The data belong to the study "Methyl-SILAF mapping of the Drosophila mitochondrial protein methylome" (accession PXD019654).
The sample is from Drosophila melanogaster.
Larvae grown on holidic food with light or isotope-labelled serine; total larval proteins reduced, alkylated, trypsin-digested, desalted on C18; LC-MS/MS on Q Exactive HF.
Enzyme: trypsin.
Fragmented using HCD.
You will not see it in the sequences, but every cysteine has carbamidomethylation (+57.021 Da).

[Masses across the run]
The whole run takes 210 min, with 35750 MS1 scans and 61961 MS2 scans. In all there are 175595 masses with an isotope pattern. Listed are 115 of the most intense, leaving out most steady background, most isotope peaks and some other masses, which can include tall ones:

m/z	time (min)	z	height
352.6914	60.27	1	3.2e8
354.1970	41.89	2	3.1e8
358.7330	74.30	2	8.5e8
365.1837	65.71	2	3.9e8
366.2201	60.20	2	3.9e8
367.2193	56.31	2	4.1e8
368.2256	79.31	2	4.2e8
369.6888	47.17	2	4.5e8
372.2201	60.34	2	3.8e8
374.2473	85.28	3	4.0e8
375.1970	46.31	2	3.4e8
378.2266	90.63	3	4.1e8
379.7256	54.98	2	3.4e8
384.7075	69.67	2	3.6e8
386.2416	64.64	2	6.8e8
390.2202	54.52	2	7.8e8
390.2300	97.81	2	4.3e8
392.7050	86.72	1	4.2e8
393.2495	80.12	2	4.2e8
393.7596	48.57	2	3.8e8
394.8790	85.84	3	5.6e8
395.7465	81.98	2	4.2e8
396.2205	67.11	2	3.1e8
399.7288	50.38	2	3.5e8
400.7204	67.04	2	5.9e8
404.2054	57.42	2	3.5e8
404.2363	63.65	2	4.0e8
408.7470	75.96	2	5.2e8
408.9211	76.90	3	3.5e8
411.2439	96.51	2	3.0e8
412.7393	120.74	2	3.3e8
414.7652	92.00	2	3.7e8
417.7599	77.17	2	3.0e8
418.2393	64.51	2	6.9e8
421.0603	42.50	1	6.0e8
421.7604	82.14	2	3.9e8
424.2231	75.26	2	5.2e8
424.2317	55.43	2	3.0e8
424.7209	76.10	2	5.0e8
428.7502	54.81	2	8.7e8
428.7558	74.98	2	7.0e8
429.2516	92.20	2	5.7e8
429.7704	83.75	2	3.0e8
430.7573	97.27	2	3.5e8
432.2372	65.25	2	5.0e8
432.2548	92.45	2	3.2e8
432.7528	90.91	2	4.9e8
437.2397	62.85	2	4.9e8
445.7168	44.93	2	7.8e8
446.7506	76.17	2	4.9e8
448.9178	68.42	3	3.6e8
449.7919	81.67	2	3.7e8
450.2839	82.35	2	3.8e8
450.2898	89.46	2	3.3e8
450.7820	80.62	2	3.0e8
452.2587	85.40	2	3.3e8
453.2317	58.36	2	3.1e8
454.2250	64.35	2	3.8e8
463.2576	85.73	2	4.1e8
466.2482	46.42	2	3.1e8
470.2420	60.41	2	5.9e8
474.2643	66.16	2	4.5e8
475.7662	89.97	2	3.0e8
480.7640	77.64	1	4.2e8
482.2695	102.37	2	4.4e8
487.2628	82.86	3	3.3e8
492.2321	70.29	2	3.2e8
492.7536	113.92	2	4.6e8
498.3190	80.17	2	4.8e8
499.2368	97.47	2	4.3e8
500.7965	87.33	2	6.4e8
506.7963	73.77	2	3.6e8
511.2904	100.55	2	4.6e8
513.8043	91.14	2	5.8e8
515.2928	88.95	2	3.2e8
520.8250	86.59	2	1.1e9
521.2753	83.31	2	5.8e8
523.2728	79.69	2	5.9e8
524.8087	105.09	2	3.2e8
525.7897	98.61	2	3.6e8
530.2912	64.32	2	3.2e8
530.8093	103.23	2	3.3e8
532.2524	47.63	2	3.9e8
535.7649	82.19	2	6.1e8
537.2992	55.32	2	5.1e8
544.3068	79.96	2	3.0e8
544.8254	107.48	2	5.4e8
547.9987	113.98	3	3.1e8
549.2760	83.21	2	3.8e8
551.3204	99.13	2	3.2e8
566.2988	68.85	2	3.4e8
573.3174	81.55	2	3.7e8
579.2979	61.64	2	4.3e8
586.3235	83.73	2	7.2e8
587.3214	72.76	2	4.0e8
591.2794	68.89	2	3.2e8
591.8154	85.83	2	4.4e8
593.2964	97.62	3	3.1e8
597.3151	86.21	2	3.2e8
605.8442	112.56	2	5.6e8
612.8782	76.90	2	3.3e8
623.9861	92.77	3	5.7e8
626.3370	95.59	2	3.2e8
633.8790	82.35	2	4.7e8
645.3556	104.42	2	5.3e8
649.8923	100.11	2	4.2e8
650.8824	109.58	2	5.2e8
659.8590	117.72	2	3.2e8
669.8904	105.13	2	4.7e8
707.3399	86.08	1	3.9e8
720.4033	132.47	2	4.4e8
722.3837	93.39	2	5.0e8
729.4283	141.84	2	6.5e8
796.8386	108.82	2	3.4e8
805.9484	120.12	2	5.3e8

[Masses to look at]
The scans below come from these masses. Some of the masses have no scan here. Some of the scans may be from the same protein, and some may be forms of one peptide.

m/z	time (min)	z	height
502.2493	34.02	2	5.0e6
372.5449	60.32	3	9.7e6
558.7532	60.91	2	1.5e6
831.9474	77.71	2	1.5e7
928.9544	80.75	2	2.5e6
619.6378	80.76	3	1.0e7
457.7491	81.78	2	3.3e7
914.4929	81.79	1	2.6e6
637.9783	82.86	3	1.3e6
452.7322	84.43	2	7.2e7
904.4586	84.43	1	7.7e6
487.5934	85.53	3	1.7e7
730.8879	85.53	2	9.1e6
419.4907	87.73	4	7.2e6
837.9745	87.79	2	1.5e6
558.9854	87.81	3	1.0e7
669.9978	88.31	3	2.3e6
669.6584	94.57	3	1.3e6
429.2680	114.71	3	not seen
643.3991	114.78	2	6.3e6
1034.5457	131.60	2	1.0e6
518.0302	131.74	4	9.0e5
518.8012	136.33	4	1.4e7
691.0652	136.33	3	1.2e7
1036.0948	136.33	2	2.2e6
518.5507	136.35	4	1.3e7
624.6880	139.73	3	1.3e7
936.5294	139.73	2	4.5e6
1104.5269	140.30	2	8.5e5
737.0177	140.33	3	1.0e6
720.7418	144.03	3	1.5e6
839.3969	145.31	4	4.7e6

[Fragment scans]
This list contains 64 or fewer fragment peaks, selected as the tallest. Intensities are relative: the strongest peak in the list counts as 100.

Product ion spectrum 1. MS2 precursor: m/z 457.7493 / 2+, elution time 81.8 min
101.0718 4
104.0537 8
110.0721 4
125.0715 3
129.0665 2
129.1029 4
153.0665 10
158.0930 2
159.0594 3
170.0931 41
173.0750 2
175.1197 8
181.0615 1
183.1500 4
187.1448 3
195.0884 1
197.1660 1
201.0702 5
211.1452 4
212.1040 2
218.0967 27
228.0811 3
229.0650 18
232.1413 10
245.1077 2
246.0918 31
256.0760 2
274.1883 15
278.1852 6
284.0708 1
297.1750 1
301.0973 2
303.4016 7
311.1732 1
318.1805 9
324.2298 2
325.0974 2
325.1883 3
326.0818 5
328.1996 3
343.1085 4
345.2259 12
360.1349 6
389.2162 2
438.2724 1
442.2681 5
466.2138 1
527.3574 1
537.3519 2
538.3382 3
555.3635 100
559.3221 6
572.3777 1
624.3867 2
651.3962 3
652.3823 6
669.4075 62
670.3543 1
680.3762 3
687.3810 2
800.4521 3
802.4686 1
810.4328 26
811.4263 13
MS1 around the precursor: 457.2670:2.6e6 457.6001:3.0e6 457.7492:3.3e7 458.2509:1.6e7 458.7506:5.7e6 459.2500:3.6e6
Top hit: NMNPLLGR
Certainty: secure, 99%
What each peak is: y1 +R (175.1197); y2 +G (232.1413); y3 +L (345.2259); y5 +PL (555.3635); y5^2+ (278.1852); y6 +N (669.4075); y7 +M (800.4521); b2 +NM (246.0918); b3 +N (360.1349); y1-NH3 (158.0930); y3-NH3 (328.1996); y5-NH3 (538.3382); y6-NH3 (652.3823); b2-H2O (228.0811); b2-NH3 (229.0650); b3-NH3 (343.1085); a2 (218.0967); int PL-CO (183.1500); int PL (211.1452); int NP (212.1040); int PLL (324.2298); int NPL (325.1883); int NPLL (438.2724); imm M (104.0537)
Looks chimeric with: KAELLQQGIDVR/3 at m/z 457.27, with y2 (274.1883); y3 (389.2162); b4 (442.2681); y5 (559.3221); y6 (687.3810)

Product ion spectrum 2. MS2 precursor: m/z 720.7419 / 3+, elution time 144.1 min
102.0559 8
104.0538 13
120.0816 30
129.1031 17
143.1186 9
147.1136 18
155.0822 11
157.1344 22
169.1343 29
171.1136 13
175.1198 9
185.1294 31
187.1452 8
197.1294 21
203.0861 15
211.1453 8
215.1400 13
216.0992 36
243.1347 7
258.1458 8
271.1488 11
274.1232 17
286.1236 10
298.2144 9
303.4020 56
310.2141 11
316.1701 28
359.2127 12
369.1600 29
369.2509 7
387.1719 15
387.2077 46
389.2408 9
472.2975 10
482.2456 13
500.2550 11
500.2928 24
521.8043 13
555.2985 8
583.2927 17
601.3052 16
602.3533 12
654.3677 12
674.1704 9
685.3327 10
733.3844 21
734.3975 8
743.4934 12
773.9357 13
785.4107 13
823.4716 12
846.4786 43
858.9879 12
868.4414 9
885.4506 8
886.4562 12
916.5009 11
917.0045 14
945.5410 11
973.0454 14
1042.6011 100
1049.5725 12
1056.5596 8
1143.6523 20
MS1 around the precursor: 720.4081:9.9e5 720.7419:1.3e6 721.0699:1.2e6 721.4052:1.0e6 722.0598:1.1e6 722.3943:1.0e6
Top hit: IAMAIPGM[+15.9949]TLTPVLMNVLEK via the M+2 peak
Certainty: probable, 90%
What each peak is: y1 +K (147.1136); y3 +LE (389.2408); y5 +NV (602.3533); y7 +LM (846.4786); y8 +V (945.5410); y9 +P (1042.6011); y9^2+ (521.8043); y10 +T (1143.6523); b2 +IA (185.1294); b3 +M (316.1701); b4 +A (387.2077); b5 +I (500.2928); b7 +PG (654.3677); y1-H2O (129.1031); y2-H2O (258.1458); a2 (157.1344); a4 (359.2127); a5 (472.2975); int AMA (274.1232); int PVL (310.2141); int PVLMN (555.2985); imm E (102.0559); imm M (104.0538)

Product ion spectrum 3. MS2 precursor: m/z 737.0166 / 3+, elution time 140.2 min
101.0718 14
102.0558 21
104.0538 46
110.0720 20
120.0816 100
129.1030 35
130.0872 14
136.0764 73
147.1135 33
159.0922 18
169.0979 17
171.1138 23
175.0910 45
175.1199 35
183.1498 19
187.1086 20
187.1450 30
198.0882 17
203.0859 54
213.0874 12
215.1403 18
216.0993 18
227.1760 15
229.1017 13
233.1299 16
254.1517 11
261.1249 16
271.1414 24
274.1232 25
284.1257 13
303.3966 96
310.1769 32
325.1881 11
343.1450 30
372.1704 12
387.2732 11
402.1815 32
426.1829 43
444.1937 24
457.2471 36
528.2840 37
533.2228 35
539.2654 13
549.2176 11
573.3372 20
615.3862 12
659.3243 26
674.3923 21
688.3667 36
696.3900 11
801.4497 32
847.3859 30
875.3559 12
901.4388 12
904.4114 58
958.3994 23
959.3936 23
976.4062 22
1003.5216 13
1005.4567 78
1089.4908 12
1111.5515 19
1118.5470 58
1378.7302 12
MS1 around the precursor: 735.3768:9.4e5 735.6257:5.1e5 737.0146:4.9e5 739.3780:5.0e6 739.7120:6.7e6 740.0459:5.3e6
Top hit: MAAQMPMNTIITGGMMAFYK via the M+2 peak
Certainty: secure, 99%
What each peak is: y1 +K (147.1135); y2 +Y (310.1769); y3 +F (457.2471); y4 +A (528.2840); y5 +M (659.3243); y7 +GM (847.3859); y8 +G (904.4114); y9 +T (1005.4567); y10 +I (1118.5470); b2 +MA (203.0859); b3 +A (274.1232); b4 +Q (402.1815); b5 +M (533.2228); b8 +PMN (875.3559); b9 +T (976.4062); b10 +I (1089.4908); y1-H2O (129.1030); y1-NH3 (130.0872); y8-NH3^2+ (444.1937); b9-H2O (958.3994); a2 (175.0910); int TI-CO (187.1450); int NT-H2O (198.0882); int TI (215.1403); int NT (216.0993); int II (227.1760); int MP (229.1017); int AAQ (271.1414); int PMN (343.1450); imm Q (101.0718); imm M (104.0538); imm F (120.0816); imm Y (136.0764)

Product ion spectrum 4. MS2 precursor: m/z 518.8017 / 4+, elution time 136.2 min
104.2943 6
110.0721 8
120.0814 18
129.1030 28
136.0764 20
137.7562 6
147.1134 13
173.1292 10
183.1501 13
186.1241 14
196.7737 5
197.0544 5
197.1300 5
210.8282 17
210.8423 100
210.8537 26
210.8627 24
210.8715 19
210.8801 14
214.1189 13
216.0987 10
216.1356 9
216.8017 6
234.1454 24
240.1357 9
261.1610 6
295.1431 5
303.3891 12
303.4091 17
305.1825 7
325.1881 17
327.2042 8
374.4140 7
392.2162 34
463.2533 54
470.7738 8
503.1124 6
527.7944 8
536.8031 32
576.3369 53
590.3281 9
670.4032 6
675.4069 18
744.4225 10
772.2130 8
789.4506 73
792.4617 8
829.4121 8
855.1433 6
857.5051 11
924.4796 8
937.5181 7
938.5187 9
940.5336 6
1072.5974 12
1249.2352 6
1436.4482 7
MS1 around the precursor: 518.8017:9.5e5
Top hit: AKHFFLLTNPLNVLASASK via the M+1 peak
Certainty: secure, 99%
What each peak is: y1 +K (147.1134); y2 +S (234.1454); y3 +A (305.1825); y4 +S (392.2162); y5 +A (463.2533); y6 +L (576.3369); y7 +V (675.4069); y8 +N (789.4506); b6 (744.4225); b7 +L (857.5051); b9 +TN (1072.5974); b9^2+ (536.8031); y1-H2O (129.1030); y2-H2O (216.1356); b8-H2O^2+ (470.7738); b9-H2O^2+ (527.7944); int NV-CO (186.1241); int NV (214.1189); int TN (216.0987); int FL (261.1610); int FF (295.1431); int NPL (325.1881); int LNV (327.2042); imm H (110.0721); imm F (120.0814)

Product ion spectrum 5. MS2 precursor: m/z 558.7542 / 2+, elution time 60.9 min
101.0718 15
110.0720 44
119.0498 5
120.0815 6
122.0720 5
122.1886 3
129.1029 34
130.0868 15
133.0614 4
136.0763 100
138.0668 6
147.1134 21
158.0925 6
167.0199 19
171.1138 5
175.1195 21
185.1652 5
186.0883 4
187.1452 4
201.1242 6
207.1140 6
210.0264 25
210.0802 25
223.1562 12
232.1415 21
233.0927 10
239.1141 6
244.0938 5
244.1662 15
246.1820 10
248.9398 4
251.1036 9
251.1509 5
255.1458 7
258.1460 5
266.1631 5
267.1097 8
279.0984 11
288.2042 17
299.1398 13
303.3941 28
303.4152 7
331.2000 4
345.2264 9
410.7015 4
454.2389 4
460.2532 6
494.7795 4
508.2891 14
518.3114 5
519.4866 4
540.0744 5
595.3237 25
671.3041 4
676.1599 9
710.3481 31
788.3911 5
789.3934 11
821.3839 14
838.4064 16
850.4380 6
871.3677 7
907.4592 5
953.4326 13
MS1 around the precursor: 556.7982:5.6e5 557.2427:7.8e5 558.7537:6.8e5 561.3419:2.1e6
Top hit: YDQN[+0.9840]SYLGR
Certainty: secure, 99%
What each peak is: y1 +R (175.1195); y2 +G (232.1415); y3 +L (345.2264); y4 +Y (508.2891); y5 +S (595.3237); y6 +N[+0.9840] (710.3481); y7 +Q (838.4064); y8 +D (953.4326); b2 +YD (279.0984); y1-NH3 (158.0925); y7-NH3 (821.3839); y7-H2O^2+ (410.7015); a2 (251.1036); imm Q (101.0718); imm Y (136.0763)

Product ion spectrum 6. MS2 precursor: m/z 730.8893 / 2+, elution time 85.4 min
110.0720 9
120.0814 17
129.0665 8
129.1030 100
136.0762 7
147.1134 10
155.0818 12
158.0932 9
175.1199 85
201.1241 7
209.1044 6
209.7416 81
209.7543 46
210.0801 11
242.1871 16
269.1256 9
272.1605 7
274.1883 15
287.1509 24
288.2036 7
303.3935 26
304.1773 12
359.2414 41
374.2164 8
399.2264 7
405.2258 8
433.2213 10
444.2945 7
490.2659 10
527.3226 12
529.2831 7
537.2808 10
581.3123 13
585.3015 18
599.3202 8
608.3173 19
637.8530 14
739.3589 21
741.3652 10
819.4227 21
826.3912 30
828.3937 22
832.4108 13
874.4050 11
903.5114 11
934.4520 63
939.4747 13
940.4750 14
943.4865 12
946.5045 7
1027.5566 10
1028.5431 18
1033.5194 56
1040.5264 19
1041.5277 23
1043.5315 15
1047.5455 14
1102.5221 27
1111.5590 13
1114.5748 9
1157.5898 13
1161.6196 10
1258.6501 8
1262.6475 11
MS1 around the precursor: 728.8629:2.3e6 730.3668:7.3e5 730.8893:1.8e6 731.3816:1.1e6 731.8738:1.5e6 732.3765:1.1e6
Top hit: ADIKVDSLESEVR
Certainty: secure, 99%
What each peak is: y1 +R (175.1199); y2 +V (274.1883); y4 +SE (490.2659); y7 +SLE (819.4227); y8 +D (934.4520); y9 +V (1033.5194); y10 +K (1161.6196); y10^2+ (581.3123); y11^2+ +I (637.8530); b5 (527.3226); y1-NH3 (158.0932); b10-H2O (1040.5264); b10-NH3 (1041.5277); a3 (272.1605)

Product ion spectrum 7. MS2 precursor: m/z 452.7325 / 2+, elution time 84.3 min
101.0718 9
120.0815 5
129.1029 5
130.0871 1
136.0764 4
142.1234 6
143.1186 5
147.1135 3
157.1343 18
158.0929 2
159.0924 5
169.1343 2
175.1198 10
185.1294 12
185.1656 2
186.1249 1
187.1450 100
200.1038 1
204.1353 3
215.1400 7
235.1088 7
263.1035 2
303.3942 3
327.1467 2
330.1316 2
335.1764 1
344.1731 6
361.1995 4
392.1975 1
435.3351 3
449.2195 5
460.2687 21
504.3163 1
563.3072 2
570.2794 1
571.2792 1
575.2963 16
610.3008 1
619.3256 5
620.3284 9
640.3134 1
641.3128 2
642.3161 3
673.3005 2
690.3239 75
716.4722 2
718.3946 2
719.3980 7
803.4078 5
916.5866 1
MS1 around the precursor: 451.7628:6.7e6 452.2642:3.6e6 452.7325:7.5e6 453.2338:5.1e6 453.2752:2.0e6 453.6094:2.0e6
Top hit: TIDDVWR
Certainty: secure, 99%
What each peak is: y1 +R (175.1198); y2 +W (361.1995); y3 +V (460.2687); y4 +D (575.2963); y5 +D (690.3239); y6 +I (803.4078); b2 +TI (215.1400); y1-NH3 (158.0929); y2-NH3 (344.1731); y5-NH3 (673.3005); a2 (187.1450); int DDV (330.1316); imm W (159.0924)

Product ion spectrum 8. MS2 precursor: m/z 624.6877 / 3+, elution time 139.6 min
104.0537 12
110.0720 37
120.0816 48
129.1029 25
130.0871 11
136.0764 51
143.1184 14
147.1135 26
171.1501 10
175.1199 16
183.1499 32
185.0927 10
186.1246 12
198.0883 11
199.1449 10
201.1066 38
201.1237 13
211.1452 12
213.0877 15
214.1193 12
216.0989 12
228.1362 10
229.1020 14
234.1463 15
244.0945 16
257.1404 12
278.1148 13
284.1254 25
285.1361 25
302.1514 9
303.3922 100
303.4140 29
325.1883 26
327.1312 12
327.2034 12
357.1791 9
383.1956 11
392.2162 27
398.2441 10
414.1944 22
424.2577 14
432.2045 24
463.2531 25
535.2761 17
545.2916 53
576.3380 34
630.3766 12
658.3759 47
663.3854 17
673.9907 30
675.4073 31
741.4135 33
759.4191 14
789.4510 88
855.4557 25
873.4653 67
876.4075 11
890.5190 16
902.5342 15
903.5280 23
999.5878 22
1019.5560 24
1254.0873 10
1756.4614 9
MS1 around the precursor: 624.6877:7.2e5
Top hit: HFFLLTNPLNVLASASK
Certainty: secure, 99%
What each peak is: y1 +K (147.1135); y2 +S (234.1463); y4 +SA (392.2162); y5 +A (463.2531); y6 +L (576.3380); y7 +V (675.4073); y8 +N (789.4510); y9 +L (902.5342); y10 +P (999.5878); b2 +HF (285.1361); b3 +F (432.2045); b4 +L (545.2916); b5 +L (658.3759); b6 +T (759.4191); b7 +N (873.4653); y1-H2O (129.1029); y1-NH3 (130.0871); b3-H2O (414.1944); b6-H2O (741.4135); b7-H2O (855.4557); a2 (257.1404); a5 (630.3766); int PL-CO (183.1499); int NV-CO (186.1246); int TN-H2O (198.0883); int PL (211.1452); int NV (214.1193); int TN (216.0989); int LN (228.1362); int NPL (325.1883); int LNV (327.2034); int NVLA (398.2441); int PLNV (424.2577); imm H (110.0720); imm F (120.0816)

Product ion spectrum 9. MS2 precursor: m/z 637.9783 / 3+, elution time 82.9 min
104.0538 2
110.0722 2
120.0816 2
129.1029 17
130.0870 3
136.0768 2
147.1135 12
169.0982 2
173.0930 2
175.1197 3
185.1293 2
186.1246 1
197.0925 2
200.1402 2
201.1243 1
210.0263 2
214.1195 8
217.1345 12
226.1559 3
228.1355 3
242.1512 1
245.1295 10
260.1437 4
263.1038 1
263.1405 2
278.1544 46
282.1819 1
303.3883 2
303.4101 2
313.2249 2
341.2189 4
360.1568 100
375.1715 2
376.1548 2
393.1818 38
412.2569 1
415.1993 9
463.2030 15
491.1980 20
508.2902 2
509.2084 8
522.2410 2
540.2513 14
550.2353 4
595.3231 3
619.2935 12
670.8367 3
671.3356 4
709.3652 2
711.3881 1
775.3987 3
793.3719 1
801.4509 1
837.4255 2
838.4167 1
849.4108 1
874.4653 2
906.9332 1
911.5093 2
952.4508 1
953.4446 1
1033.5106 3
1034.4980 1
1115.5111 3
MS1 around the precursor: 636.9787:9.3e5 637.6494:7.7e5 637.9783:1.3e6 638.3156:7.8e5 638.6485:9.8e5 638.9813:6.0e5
Top hit: VNIDEPKYDQNSYLGR via the M+1 peak
Certainty: outside chance, 30%
Next best: VN[+0.9840]IDEPKYDQNSYLGR - outside chance, 10%
What each peak is for the first candidate: y1 +R (175.1197); y4 +YLG (508.2902); y5 +S (595.3231); y6 +N (709.3652); y7 +Q (837.4255); y8 +D (952.4508); y9 +Y (1115.5111); y11^2+ +PK (670.8367); y14^2+ +IDE (849.4108); b2 +VN (214.1195); b2-NH3 (197.0925); a2 (186.1246); imm Y (136.0768); y11^2+ iso1 (671.3356)

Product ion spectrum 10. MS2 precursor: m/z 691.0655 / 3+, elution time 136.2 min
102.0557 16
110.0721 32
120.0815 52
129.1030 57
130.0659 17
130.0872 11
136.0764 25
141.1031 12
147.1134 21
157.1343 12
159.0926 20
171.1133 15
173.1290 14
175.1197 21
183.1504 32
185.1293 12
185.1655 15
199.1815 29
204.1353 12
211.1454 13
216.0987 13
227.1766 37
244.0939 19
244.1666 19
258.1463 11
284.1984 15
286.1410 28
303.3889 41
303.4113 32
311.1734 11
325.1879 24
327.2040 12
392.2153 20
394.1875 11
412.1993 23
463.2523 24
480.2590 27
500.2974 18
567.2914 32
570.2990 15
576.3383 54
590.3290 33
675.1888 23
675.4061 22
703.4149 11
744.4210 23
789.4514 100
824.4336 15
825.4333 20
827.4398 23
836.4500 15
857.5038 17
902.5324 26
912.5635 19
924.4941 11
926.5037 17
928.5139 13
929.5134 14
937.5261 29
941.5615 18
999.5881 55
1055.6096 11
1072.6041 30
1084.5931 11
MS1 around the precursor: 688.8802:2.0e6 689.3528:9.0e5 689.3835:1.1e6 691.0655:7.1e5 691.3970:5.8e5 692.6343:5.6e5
Relative to scan 8, this peptide measures about 199.13 Da heavier. Recurring here: that scan's y1, y4, y5, y6, y7, y8, y9 and y10. Moved by the same mass: that scan's b4 to 744.4210 (b6 here), b5 to 857.5038 (b7 here), b7 to 1072.6041 (b9 here).
Top hit: AKHFFLLTNPLNVLASASK
Certainty: secure, 99%
What each peak is: y1 +K (147.1134); y4 +SAS (392.2153); y5 +A (463.2523); y6 +L (576.3383); y7 +V (675.4061); y8 +N (789.4514); y9 +L (902.5324); y10 +P (999.5881); y10^2+ (500.2974); b6 (744.4210); b7 +L (857.5038); b9 +TN (1072.6041); y1-H2O (129.1030); y1-NH3 (130.0872); int VLA (284.1984); int NPL (325.1879); int LNV (327.2040); imm H (110.0721); imm F (120.0815)

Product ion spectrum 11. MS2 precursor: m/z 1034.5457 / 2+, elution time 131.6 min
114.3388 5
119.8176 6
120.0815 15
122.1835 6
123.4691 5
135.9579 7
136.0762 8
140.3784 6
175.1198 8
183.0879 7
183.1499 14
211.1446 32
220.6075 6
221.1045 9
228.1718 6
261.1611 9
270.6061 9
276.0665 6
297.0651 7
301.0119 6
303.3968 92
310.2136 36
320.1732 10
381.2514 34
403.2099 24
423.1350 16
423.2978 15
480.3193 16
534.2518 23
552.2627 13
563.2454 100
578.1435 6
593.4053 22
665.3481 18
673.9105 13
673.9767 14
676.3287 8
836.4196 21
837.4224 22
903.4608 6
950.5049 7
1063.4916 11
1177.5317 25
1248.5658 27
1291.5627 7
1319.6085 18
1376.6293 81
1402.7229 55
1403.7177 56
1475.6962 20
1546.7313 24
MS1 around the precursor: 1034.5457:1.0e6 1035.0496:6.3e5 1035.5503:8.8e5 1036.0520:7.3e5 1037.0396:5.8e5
Top hit: LVPLVAVGAANCINIPCMR
Certainty: probable, 85%
What each peak is: y1 +R (175.1198); y4 +PCM (563.2454); y5 +I (676.3287); y7 +IN (903.4608); y8 +C (1063.4916); y9 +N (1177.5317); y10 +A (1248.5658); y11 +A (1319.6085); y12 +G (1376.6293); y13 +V (1475.6962); y14 +A (1546.7313); b3 +LVP (310.2136); b4 +L (423.2978); b6 +VA (593.4053); int PLVA (381.2514); int PLVAV (480.3193)

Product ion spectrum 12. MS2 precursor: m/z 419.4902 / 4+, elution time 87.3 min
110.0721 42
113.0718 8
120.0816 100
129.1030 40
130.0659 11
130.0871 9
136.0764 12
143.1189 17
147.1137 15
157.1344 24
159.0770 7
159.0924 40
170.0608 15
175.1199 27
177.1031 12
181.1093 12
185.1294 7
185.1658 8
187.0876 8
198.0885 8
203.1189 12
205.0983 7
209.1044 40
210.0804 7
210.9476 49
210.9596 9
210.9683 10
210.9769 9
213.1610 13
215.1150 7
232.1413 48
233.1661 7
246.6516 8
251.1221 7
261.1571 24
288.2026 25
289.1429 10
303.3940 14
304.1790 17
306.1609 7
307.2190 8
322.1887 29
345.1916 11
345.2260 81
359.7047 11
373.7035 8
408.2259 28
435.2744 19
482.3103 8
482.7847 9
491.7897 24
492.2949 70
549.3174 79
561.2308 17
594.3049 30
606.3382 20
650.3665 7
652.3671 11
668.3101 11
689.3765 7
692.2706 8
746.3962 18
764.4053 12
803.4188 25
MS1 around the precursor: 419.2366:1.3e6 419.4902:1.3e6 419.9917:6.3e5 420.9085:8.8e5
Top hit: KKRPELETVWFNK
Certainty: secure, 99%
What each peak is: y1 +K (147.1137); y2 +N (261.1571); y3 +F (408.2259); y4 +W (594.3049); b2^2+ +KK (129.1030); b8^2+ (491.7897); y1-NH3 (130.0871); y4-NH3^2+ (289.1429); b8-H2O^2+ (482.7847); imm F (120.0816); imm W (159.0924)

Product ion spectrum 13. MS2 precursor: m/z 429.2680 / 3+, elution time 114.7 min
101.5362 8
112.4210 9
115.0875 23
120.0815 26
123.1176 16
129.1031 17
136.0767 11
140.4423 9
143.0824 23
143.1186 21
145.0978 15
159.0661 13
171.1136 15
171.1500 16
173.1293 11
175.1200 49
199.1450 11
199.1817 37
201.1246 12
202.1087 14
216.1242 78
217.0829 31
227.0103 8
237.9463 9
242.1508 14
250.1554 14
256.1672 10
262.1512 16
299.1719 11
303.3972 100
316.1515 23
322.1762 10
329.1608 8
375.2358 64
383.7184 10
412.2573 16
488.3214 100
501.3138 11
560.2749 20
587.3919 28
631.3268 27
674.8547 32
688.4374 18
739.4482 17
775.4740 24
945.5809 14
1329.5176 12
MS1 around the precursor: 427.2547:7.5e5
Top hit: AAVVGISTVILSR
Certainty: secure, 99%
What each peak is: y1 +R (175.1200); y2 +S (262.1512); y3 +L (375.2358); y4 +I (488.3214); y5 +V (587.3919); y6 +T (688.4374); y7 +S (775.4740); y9 +GI (945.5809); b2 +AA (143.0824); b3 +V (242.1508); a2 (115.0875); int VVG (256.1672)

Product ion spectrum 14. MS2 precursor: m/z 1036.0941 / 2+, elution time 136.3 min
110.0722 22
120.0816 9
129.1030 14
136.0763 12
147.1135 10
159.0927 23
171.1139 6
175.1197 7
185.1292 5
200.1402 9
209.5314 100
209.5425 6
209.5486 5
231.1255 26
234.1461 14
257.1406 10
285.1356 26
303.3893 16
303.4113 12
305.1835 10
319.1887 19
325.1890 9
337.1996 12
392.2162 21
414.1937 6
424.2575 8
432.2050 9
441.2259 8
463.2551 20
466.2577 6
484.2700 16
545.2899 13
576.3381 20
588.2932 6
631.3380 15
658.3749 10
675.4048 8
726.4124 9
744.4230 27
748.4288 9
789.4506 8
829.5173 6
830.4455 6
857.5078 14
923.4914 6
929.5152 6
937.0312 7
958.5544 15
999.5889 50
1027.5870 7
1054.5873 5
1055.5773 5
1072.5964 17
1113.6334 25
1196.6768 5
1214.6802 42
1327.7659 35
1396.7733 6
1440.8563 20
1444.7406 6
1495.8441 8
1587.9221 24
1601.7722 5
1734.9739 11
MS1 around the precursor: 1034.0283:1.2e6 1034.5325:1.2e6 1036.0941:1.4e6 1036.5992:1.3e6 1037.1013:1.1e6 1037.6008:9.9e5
The same neutral mass as scan 10, in a different charge state and at about the same time. The peaks in common include that scan's b9, y1, y4, y5, y6, y7, y8 and y10.
Top hit: AKHFFLLTNPLNVLASASK
Certainty: secure, 99%
What each peak is: y1 +K (147.1135); y2 +S (234.1461); y3 +A (305.1835); y4 +S (392.2162); y5 +A (463.2551); y6 +L (576.3381); y7 +V (675.4048); y8 +N (789.4506); y10 +PL (999.5889); y11 +N (1113.6334); y12 +T (1214.6802); y13 +L (1327.7659); y14 +L (1440.8563); y15 +F (1587.9221); y16 +F (1734.9739); b2 +AK (200.1402); b3 +H (337.1996); b4 +F (484.2700); b5 +F (631.3380); b6 +L (744.4230); b7 +L (857.5078); b8 +T (958.5544); b9 +N (1072.5964); b12 +PLN (1396.7733); b13 +V (1495.8441); b13^2+ (748.4288); y1-H2O (129.1030); y7-NH3 (658.3749); y12-H2O (1196.6768); b3-H2O (319.1887); b4-H2O (466.2577); b6-H2O (726.4124); b9-H2O (1054.5873); b9-NH3 (1055.5773); a7 (829.5173); precursor-NH3^2+ (1027.5870); int LA (185.1292); int HF-CO (257.1406); int HF (285.1356); int NPL (325.1890); int PLNV (424.2575); int HFF (432.2050); int HFFL (545.2899); imm H (110.0722); imm F (120.0816)

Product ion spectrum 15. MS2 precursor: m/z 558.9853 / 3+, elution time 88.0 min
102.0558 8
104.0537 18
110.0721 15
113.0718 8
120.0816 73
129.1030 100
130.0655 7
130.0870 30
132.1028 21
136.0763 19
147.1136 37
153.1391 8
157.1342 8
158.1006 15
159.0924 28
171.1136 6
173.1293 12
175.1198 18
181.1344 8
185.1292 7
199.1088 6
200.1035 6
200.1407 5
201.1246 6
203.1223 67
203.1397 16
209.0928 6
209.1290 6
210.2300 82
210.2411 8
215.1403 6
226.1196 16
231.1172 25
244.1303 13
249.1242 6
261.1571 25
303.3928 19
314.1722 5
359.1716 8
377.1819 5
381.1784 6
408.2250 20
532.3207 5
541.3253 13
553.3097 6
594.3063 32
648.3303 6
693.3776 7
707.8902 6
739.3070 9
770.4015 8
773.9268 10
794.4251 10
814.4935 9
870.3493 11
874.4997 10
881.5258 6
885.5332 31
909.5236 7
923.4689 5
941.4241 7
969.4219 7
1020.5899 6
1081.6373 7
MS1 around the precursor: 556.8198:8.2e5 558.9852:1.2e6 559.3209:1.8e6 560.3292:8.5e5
The same neutral mass as scan 12, at another charge. Shared peaks include that scan's b2^2+, y1, y2, y3 and y4.
Top hit: KKRPELETVWFNK
Certainty: secure, 99%
What each peak is: y1 +K (147.1136); y2 +N (261.1571); y3 +F (408.2250); y4 +W (594.3063); y5 +V (693.3776); y6 +T (794.4251); y7 +E (923.4689); y12^2+ (773.9268); b2^2+ +KK (129.1030); b7 (881.5258); b9 +TV (1081.6373); b9^2+ (541.3253); y1-NH3 (130.0870); y2-NH3 (244.1303); b9-H2O^2+ (532.3207); precursor-NH3^3+ (553.3097); int TV-CO (173.1293); int TV (201.1246); imm E (102.0558); imm F (120.0816); imm W (159.0924)

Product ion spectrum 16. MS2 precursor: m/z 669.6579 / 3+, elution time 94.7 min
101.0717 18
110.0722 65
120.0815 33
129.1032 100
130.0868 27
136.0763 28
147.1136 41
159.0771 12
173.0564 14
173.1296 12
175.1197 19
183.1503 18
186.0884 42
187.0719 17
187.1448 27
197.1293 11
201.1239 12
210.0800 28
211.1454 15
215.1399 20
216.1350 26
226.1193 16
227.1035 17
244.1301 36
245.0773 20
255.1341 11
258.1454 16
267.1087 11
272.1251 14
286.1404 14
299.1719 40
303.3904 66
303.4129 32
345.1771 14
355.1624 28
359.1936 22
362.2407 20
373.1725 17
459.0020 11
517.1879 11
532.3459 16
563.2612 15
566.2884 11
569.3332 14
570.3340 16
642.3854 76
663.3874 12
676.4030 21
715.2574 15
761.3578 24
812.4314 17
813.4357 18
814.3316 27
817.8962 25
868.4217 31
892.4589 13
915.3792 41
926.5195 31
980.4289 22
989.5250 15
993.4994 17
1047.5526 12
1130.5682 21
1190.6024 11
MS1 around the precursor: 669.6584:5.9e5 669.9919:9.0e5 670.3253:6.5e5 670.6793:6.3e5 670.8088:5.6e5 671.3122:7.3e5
Top hit: N[+0.9840]GVTLFDEHSNEMGISKK
Certainty: secure, 98%
What each peak is: y1 +K (147.1136); y3 +SK (362.2407); y5 +GI (532.3459); y6 +M (663.3874); y9 +SNE (993.4994); y10 +H (1130.5682); y13^2+ +FDE (761.3578); y14^2+ +L (817.8962); y15^2+ +T (868.4217); b2 +N[+0.9840]G (173.0564); b3 +V (272.1251); b4 +T (373.1725); y1-H2O (129.1032); y1-NH3 (130.0868); b4-H2O (355.1624); a3 (244.1301); a4 (345.1771); int GVT (258.1454); imm H (110.0722); imm F (120.0815)

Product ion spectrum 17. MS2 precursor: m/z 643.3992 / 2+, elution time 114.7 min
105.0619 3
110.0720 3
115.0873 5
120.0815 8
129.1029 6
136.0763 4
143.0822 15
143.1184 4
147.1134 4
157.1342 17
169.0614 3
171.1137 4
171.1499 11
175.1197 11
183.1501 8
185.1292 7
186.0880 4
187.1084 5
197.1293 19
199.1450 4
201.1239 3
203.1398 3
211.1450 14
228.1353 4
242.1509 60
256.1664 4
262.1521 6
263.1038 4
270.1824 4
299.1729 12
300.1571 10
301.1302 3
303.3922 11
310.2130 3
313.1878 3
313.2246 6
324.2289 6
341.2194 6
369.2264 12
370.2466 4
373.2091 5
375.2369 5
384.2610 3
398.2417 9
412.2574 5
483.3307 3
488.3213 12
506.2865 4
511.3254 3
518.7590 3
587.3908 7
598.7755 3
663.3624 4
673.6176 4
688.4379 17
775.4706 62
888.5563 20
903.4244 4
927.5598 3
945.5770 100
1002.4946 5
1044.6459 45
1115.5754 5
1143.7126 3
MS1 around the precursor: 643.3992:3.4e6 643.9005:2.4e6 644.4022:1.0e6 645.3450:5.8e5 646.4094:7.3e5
Same neutral mass as scan 13, at another charge and at about the same time. Recurring here: that scan's y1, y2, y3, y4, y5, y6, y7 and y9.
Top hit: AAVVGISTVILSR
Certainty: secure, 99%
What each peak is: y1 +R (175.1197); y2 +S (262.1521); y3 +L (375.2369); y4 +I (488.3213); y5 +V (587.3908); y6 +T (688.4379); y7 +S (775.4706); y8 +I (888.5563); y9 +G (945.5770); y10 +V (1044.6459); y11 +V (1143.7126); b2 +AA (143.0822); b3 +V (242.1509); b4 +V (341.2194); b5 +G (398.2417); b6 +I (511.3254); y9-H2O (927.5598); a2 (115.0873); a4 (313.2246); a5 (370.2466); a6 (483.3307); int AV-CO (143.1184); int AV (171.1137); int VV-CO (171.1499); int VV (199.1450); int IS (201.1239); int VVG (256.1664); int AVV (270.1824)

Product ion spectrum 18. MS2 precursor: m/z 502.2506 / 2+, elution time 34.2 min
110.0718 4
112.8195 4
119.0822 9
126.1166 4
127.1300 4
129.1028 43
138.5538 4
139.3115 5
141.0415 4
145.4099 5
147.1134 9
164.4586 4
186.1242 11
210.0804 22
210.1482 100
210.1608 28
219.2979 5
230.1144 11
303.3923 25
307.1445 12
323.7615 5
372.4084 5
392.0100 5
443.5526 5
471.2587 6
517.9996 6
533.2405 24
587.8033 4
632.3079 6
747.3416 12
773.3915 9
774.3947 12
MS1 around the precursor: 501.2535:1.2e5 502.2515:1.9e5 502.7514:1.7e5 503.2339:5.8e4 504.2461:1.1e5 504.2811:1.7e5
Top hit: AGKDVPECK
Certainty: secure, 99%
What each peak is: y1 +K (147.1134); y2 +C (307.1445); y4 +PE (533.2405); y5 +V (632.3079); y6 +D (747.3416); b5 (471.2587); y1-H2O (129.1028)

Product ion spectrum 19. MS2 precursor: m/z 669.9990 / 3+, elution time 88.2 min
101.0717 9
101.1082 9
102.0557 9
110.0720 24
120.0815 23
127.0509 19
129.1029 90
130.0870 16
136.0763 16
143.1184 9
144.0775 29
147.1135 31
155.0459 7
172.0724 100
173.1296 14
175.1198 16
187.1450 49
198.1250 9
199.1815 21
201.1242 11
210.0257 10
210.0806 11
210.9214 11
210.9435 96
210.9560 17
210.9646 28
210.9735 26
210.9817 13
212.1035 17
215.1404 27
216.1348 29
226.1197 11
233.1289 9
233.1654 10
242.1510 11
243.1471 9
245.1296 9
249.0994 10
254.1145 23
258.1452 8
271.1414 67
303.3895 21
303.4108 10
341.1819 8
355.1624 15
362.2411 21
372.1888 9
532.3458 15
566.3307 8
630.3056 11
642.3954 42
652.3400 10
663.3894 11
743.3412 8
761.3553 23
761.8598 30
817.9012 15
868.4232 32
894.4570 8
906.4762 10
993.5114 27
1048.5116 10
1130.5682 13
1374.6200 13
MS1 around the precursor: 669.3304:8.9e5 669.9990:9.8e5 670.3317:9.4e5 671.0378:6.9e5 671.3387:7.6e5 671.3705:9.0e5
Top hit: NGVTLFDEHSNEMGISKK via the M+2 peak
Certainty: secure, 99%
What each peak is: y1 +K (147.1135); y3 +SK (362.2411); y5 +GI (532.3458); y6 +M (663.3894); y8 +NE (906.4762); y9 +S (993.5114); y10 +H (1130.5682); y11^2+ +E (630.3056); y13^2+ +FD (761.3553); y14^2+ +L (817.9012); y15^2+ +T (868.4232); b2 +NG (172.0724); b3 +V (271.1414); b4 +T (372.1888); y1-H2O (129.1029); y1-NH3 (130.0870); b2-NH3 (155.0459); b3-NH3 (254.1145); b4-NH3 (355.1624); a2 (144.0775); a3 (243.1471); int VT-CO (173.1296); int TL-CO (187.1450); int SK-H2O (198.1250); int VT (201.1242); int TL (215.1404); int SK (216.1348); int GVT (258.1452); imm K (101.1082); imm E (102.0557); imm H (110.0720); imm F (120.0815); y13^2+ iso1 (761.8598)

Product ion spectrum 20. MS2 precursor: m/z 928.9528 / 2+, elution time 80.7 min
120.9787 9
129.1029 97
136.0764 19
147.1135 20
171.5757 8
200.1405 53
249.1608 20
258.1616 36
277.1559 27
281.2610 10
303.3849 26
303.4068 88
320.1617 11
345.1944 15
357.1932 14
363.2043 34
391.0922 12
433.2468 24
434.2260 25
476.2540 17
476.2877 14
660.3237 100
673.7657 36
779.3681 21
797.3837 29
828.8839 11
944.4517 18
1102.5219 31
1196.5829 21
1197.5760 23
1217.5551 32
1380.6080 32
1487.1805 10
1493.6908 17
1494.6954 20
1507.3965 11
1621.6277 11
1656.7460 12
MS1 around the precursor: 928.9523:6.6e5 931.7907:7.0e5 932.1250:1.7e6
Top hit: AKYLYDSAFHPETGEK via the M+1 peak
Certainty: secure, 99%
What each peak is: y1 +K (147.1135); y4 +TGE (434.2260); y6 +PE (660.3237); y7 +H (797.3837); y8 +F (944.4517); y10 +SA (1102.5219); y11 +D (1217.5551); y12 +Y (1380.6080); y13 +L (1493.6908); y14^2+ +Y (828.8839); b2 +AK (200.1405); b3 +Y (363.2043); b4 +L (476.2877); b10 (1196.5829); y1-H2O (129.1029); y7-H2O (779.3681); b3-H2O (345.1944); int YL-CO (249.1608); int YL (277.1559); imm Y (136.0764); b10 iso1 (1197.5760); y13 iso1 (1494.6954)

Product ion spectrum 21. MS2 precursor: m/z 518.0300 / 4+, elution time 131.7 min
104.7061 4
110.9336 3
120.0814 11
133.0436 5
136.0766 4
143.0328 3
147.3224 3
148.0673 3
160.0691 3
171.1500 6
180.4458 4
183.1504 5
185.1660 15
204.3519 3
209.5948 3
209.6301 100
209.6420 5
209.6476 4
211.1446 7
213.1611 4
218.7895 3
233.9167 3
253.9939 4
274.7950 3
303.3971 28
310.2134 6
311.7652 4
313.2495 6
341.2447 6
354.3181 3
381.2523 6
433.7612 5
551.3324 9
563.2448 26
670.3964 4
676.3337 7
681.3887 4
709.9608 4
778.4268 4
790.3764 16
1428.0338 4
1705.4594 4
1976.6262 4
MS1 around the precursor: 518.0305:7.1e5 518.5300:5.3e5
Top hit: LVPLVAVGAANCINIPCMR via the M+1 peak
Certainty: probable, 90%
What each peak is: y4 (563.2448); y5 +I (676.3337); y6 +N (790.3764); b2 +LV (213.1611); b3 +P (310.2134); a2 (185.1660); int PLVA (381.2523); imm C(cam) (133.0436)

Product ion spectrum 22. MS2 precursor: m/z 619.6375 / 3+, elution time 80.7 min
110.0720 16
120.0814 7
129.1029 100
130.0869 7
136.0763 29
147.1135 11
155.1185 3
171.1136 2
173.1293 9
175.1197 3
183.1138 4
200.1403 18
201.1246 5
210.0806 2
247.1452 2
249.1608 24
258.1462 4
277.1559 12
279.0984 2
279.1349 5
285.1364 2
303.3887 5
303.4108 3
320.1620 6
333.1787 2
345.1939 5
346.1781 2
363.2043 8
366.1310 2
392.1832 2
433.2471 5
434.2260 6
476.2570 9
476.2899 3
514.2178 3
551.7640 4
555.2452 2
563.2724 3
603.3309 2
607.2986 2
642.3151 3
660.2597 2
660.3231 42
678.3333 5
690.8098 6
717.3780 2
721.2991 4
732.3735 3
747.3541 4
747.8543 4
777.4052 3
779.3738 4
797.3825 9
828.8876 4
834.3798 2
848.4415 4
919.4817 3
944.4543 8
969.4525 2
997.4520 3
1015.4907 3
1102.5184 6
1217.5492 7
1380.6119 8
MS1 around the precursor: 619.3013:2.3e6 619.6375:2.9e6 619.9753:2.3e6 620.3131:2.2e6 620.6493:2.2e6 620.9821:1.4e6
Top hit: AKYLYDSAFHPETGEK via the M+1 peak
Certainty: secure, 99%
What each peak is: y1 +K (147.1135); y3 +GE (333.1787); y4 +T (434.2260); y5 +E (563.2724); y6 +P (660.3231); y7 +H (797.3825); y8 +F (944.4543); y9 +A (1015.4907); y10 +S (1102.5184); y10^2+ (551.7640); y11 +D (1217.5492); y12 +Y (1380.6119); y12^2+ (690.8098); y13^2+ +L (747.3541); y14^2+ +Y (828.8876); b2 +AK (200.1403); b3 +Y (363.2043); b4 +L (476.2899); y1-H2O (129.1029); y1-NH3 (130.0869); y2-H2O (258.1462); y6-H2O (642.3151); y7-H2O (779.3738); b2-NH3 (183.1138); b3-H2O (345.1939); b3-NH3 (346.1781); int YL-CO (249.1608); int YL (277.1559); int YD (279.0984); int FH (285.1364); int YDS (366.1310); int LYD (392.1832); int PETGE (514.2178); int YLYD (555.2452); imm H (110.0720); imm F (120.0814); imm Y (136.0763); y13^2+ iso1 (747.8543)

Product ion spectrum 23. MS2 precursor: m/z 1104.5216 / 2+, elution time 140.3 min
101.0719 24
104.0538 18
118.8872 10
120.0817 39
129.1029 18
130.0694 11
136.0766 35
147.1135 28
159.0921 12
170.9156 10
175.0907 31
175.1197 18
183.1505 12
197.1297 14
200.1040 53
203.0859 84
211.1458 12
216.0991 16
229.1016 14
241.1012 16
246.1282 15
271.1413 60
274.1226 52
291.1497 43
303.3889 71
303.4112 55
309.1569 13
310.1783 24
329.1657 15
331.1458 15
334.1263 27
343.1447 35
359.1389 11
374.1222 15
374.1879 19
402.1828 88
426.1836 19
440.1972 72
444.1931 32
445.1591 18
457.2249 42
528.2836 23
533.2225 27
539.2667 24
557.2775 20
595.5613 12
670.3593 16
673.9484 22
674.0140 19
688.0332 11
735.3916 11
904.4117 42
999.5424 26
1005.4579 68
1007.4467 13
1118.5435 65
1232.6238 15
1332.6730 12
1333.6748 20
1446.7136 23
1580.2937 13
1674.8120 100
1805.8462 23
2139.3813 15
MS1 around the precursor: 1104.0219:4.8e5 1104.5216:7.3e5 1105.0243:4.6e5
Top hit: MAAQMPMNTIITGGMMAFYK via the M+1 peak
Certainty: secure, 99%
What each peak is: y1 +K (147.1135); y2 +Y (310.1783); y4 +AF (528.2836); y8 (904.4117); y9 +T (1005.4579); y10 +I (1118.5435); y12 +TI (1332.6730); y13 +N (1446.7136); y15 +PM (1674.8120); y16 +M (1805.8462); b2 +MA (203.0859); b3 +A (274.1226); b4 +Q (402.1828); b5 +M (533.2225); y1-H2O (129.1029); a2 (175.0907); a3 (246.1282); a4 (374.1879); int AQ (200.1040); int NT (216.0991); int MP (229.1016); int AAQ (271.1413); int AQM (331.1458); int MMA (334.1263); int PMN (343.1447); int PMNT (444.1931); int PMNTI (557.2775); int PMNTII (670.3593); imm Q (101.0719); imm M (104.0538); imm F (120.0817); imm Y (136.0766); y12 iso1 (1333.6748)

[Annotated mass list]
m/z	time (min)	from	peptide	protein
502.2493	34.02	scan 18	AGKDVPECK	Sfxn1-3
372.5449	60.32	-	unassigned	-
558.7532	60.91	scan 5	YDQN[+0.9840]SYLGR	Sfxn1-3
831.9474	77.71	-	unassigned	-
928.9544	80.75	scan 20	AKYLYDSAFHPETGEK via the M+1 peak	Sfxn1-3
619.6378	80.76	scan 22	AKYLYDSAFHPETGEK via the M+1 peak	Sfxn1-3
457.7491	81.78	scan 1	NMNPLLGR	Sfxn1-3
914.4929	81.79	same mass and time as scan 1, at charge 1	NMNPLLGR	Sfxn1-3
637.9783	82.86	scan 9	VNIDEPKYDQNSYLGR via the M+1 peak (only a guess)	Sfxn1-3, if the peptide is right
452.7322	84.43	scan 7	TIDDVWR	Sfxn1-3
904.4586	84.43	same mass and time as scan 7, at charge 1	TIDDVWR	Sfxn1-3
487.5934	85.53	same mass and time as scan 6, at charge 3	ADIKVDSLESEVR	Sfxn1-3
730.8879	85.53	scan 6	ADIKVDSLESEVR	Sfxn1-3
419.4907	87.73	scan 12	KKRPELETVWFNK	Sfxn1-3
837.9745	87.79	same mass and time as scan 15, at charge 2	KKRPELETVWFNK	Sfxn1-3
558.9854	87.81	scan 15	KKRPELETVWFNK	Sfxn1-3
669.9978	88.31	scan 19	NGVTLFDEHSNEMGISKK via the M+2 peak	Sfxn1-3
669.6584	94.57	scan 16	N[+0.9840]GVTLFDEHSNEMGISKK	Sfxn1-3
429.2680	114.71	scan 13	AAVVGISTVILSR	Sfxn1-3
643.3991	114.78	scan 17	AAVVGISTVILSR	Sfxn1-3
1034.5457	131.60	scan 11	LVPLVAVGAANCINIPCMR	Sfxn1-3
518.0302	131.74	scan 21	LVPLVAVGAANCINIPCMR via the M+1 peak	Sfxn1-3
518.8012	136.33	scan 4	AKHFFLLTNPLNVLASASK via the M+1 peak	Sfxn1-3
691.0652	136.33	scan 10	AKHFFLLTNPLNVLASASK	Sfxn1-3
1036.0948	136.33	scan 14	AKHFFLLTNPLNVLASASK	Sfxn1-3
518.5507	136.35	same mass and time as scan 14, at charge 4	AKHFFLLTNPLNVLASASK	Sfxn1-3
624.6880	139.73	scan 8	HFFLLTNPLNVLASASK	Sfxn1-3
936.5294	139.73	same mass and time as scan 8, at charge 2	HFFLLTNPLNVLASASK	Sfxn1-3
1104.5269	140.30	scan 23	MAAQMPMNTIITGGMMAFYK via the M+1 peak	Sfxn1-3
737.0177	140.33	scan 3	MAAQMPMNTIITGGMMAFYK via the M+2 peak	Sfxn1-3
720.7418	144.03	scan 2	IAMAIPGM[+15.9949]TLTPVLMNVLEK via the M+2 peak	Sfxn1-3
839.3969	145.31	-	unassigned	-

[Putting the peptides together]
- Scans 1, 2, 3, 4, 5, 6, 7, 8, 10, 11, 12, 13, 14, 15, 16, 17, 18, 19, 20, 21, 22 and 23: 14 peptides of Sideroflexin-1-3 (Sfxn1-3, Q9VN13). These scans cover residues 14-41, 54-85, 92-111, 170-196, 202-252, 290-302 and 307-319 of its 321 residues. Scan 9 may belong here too.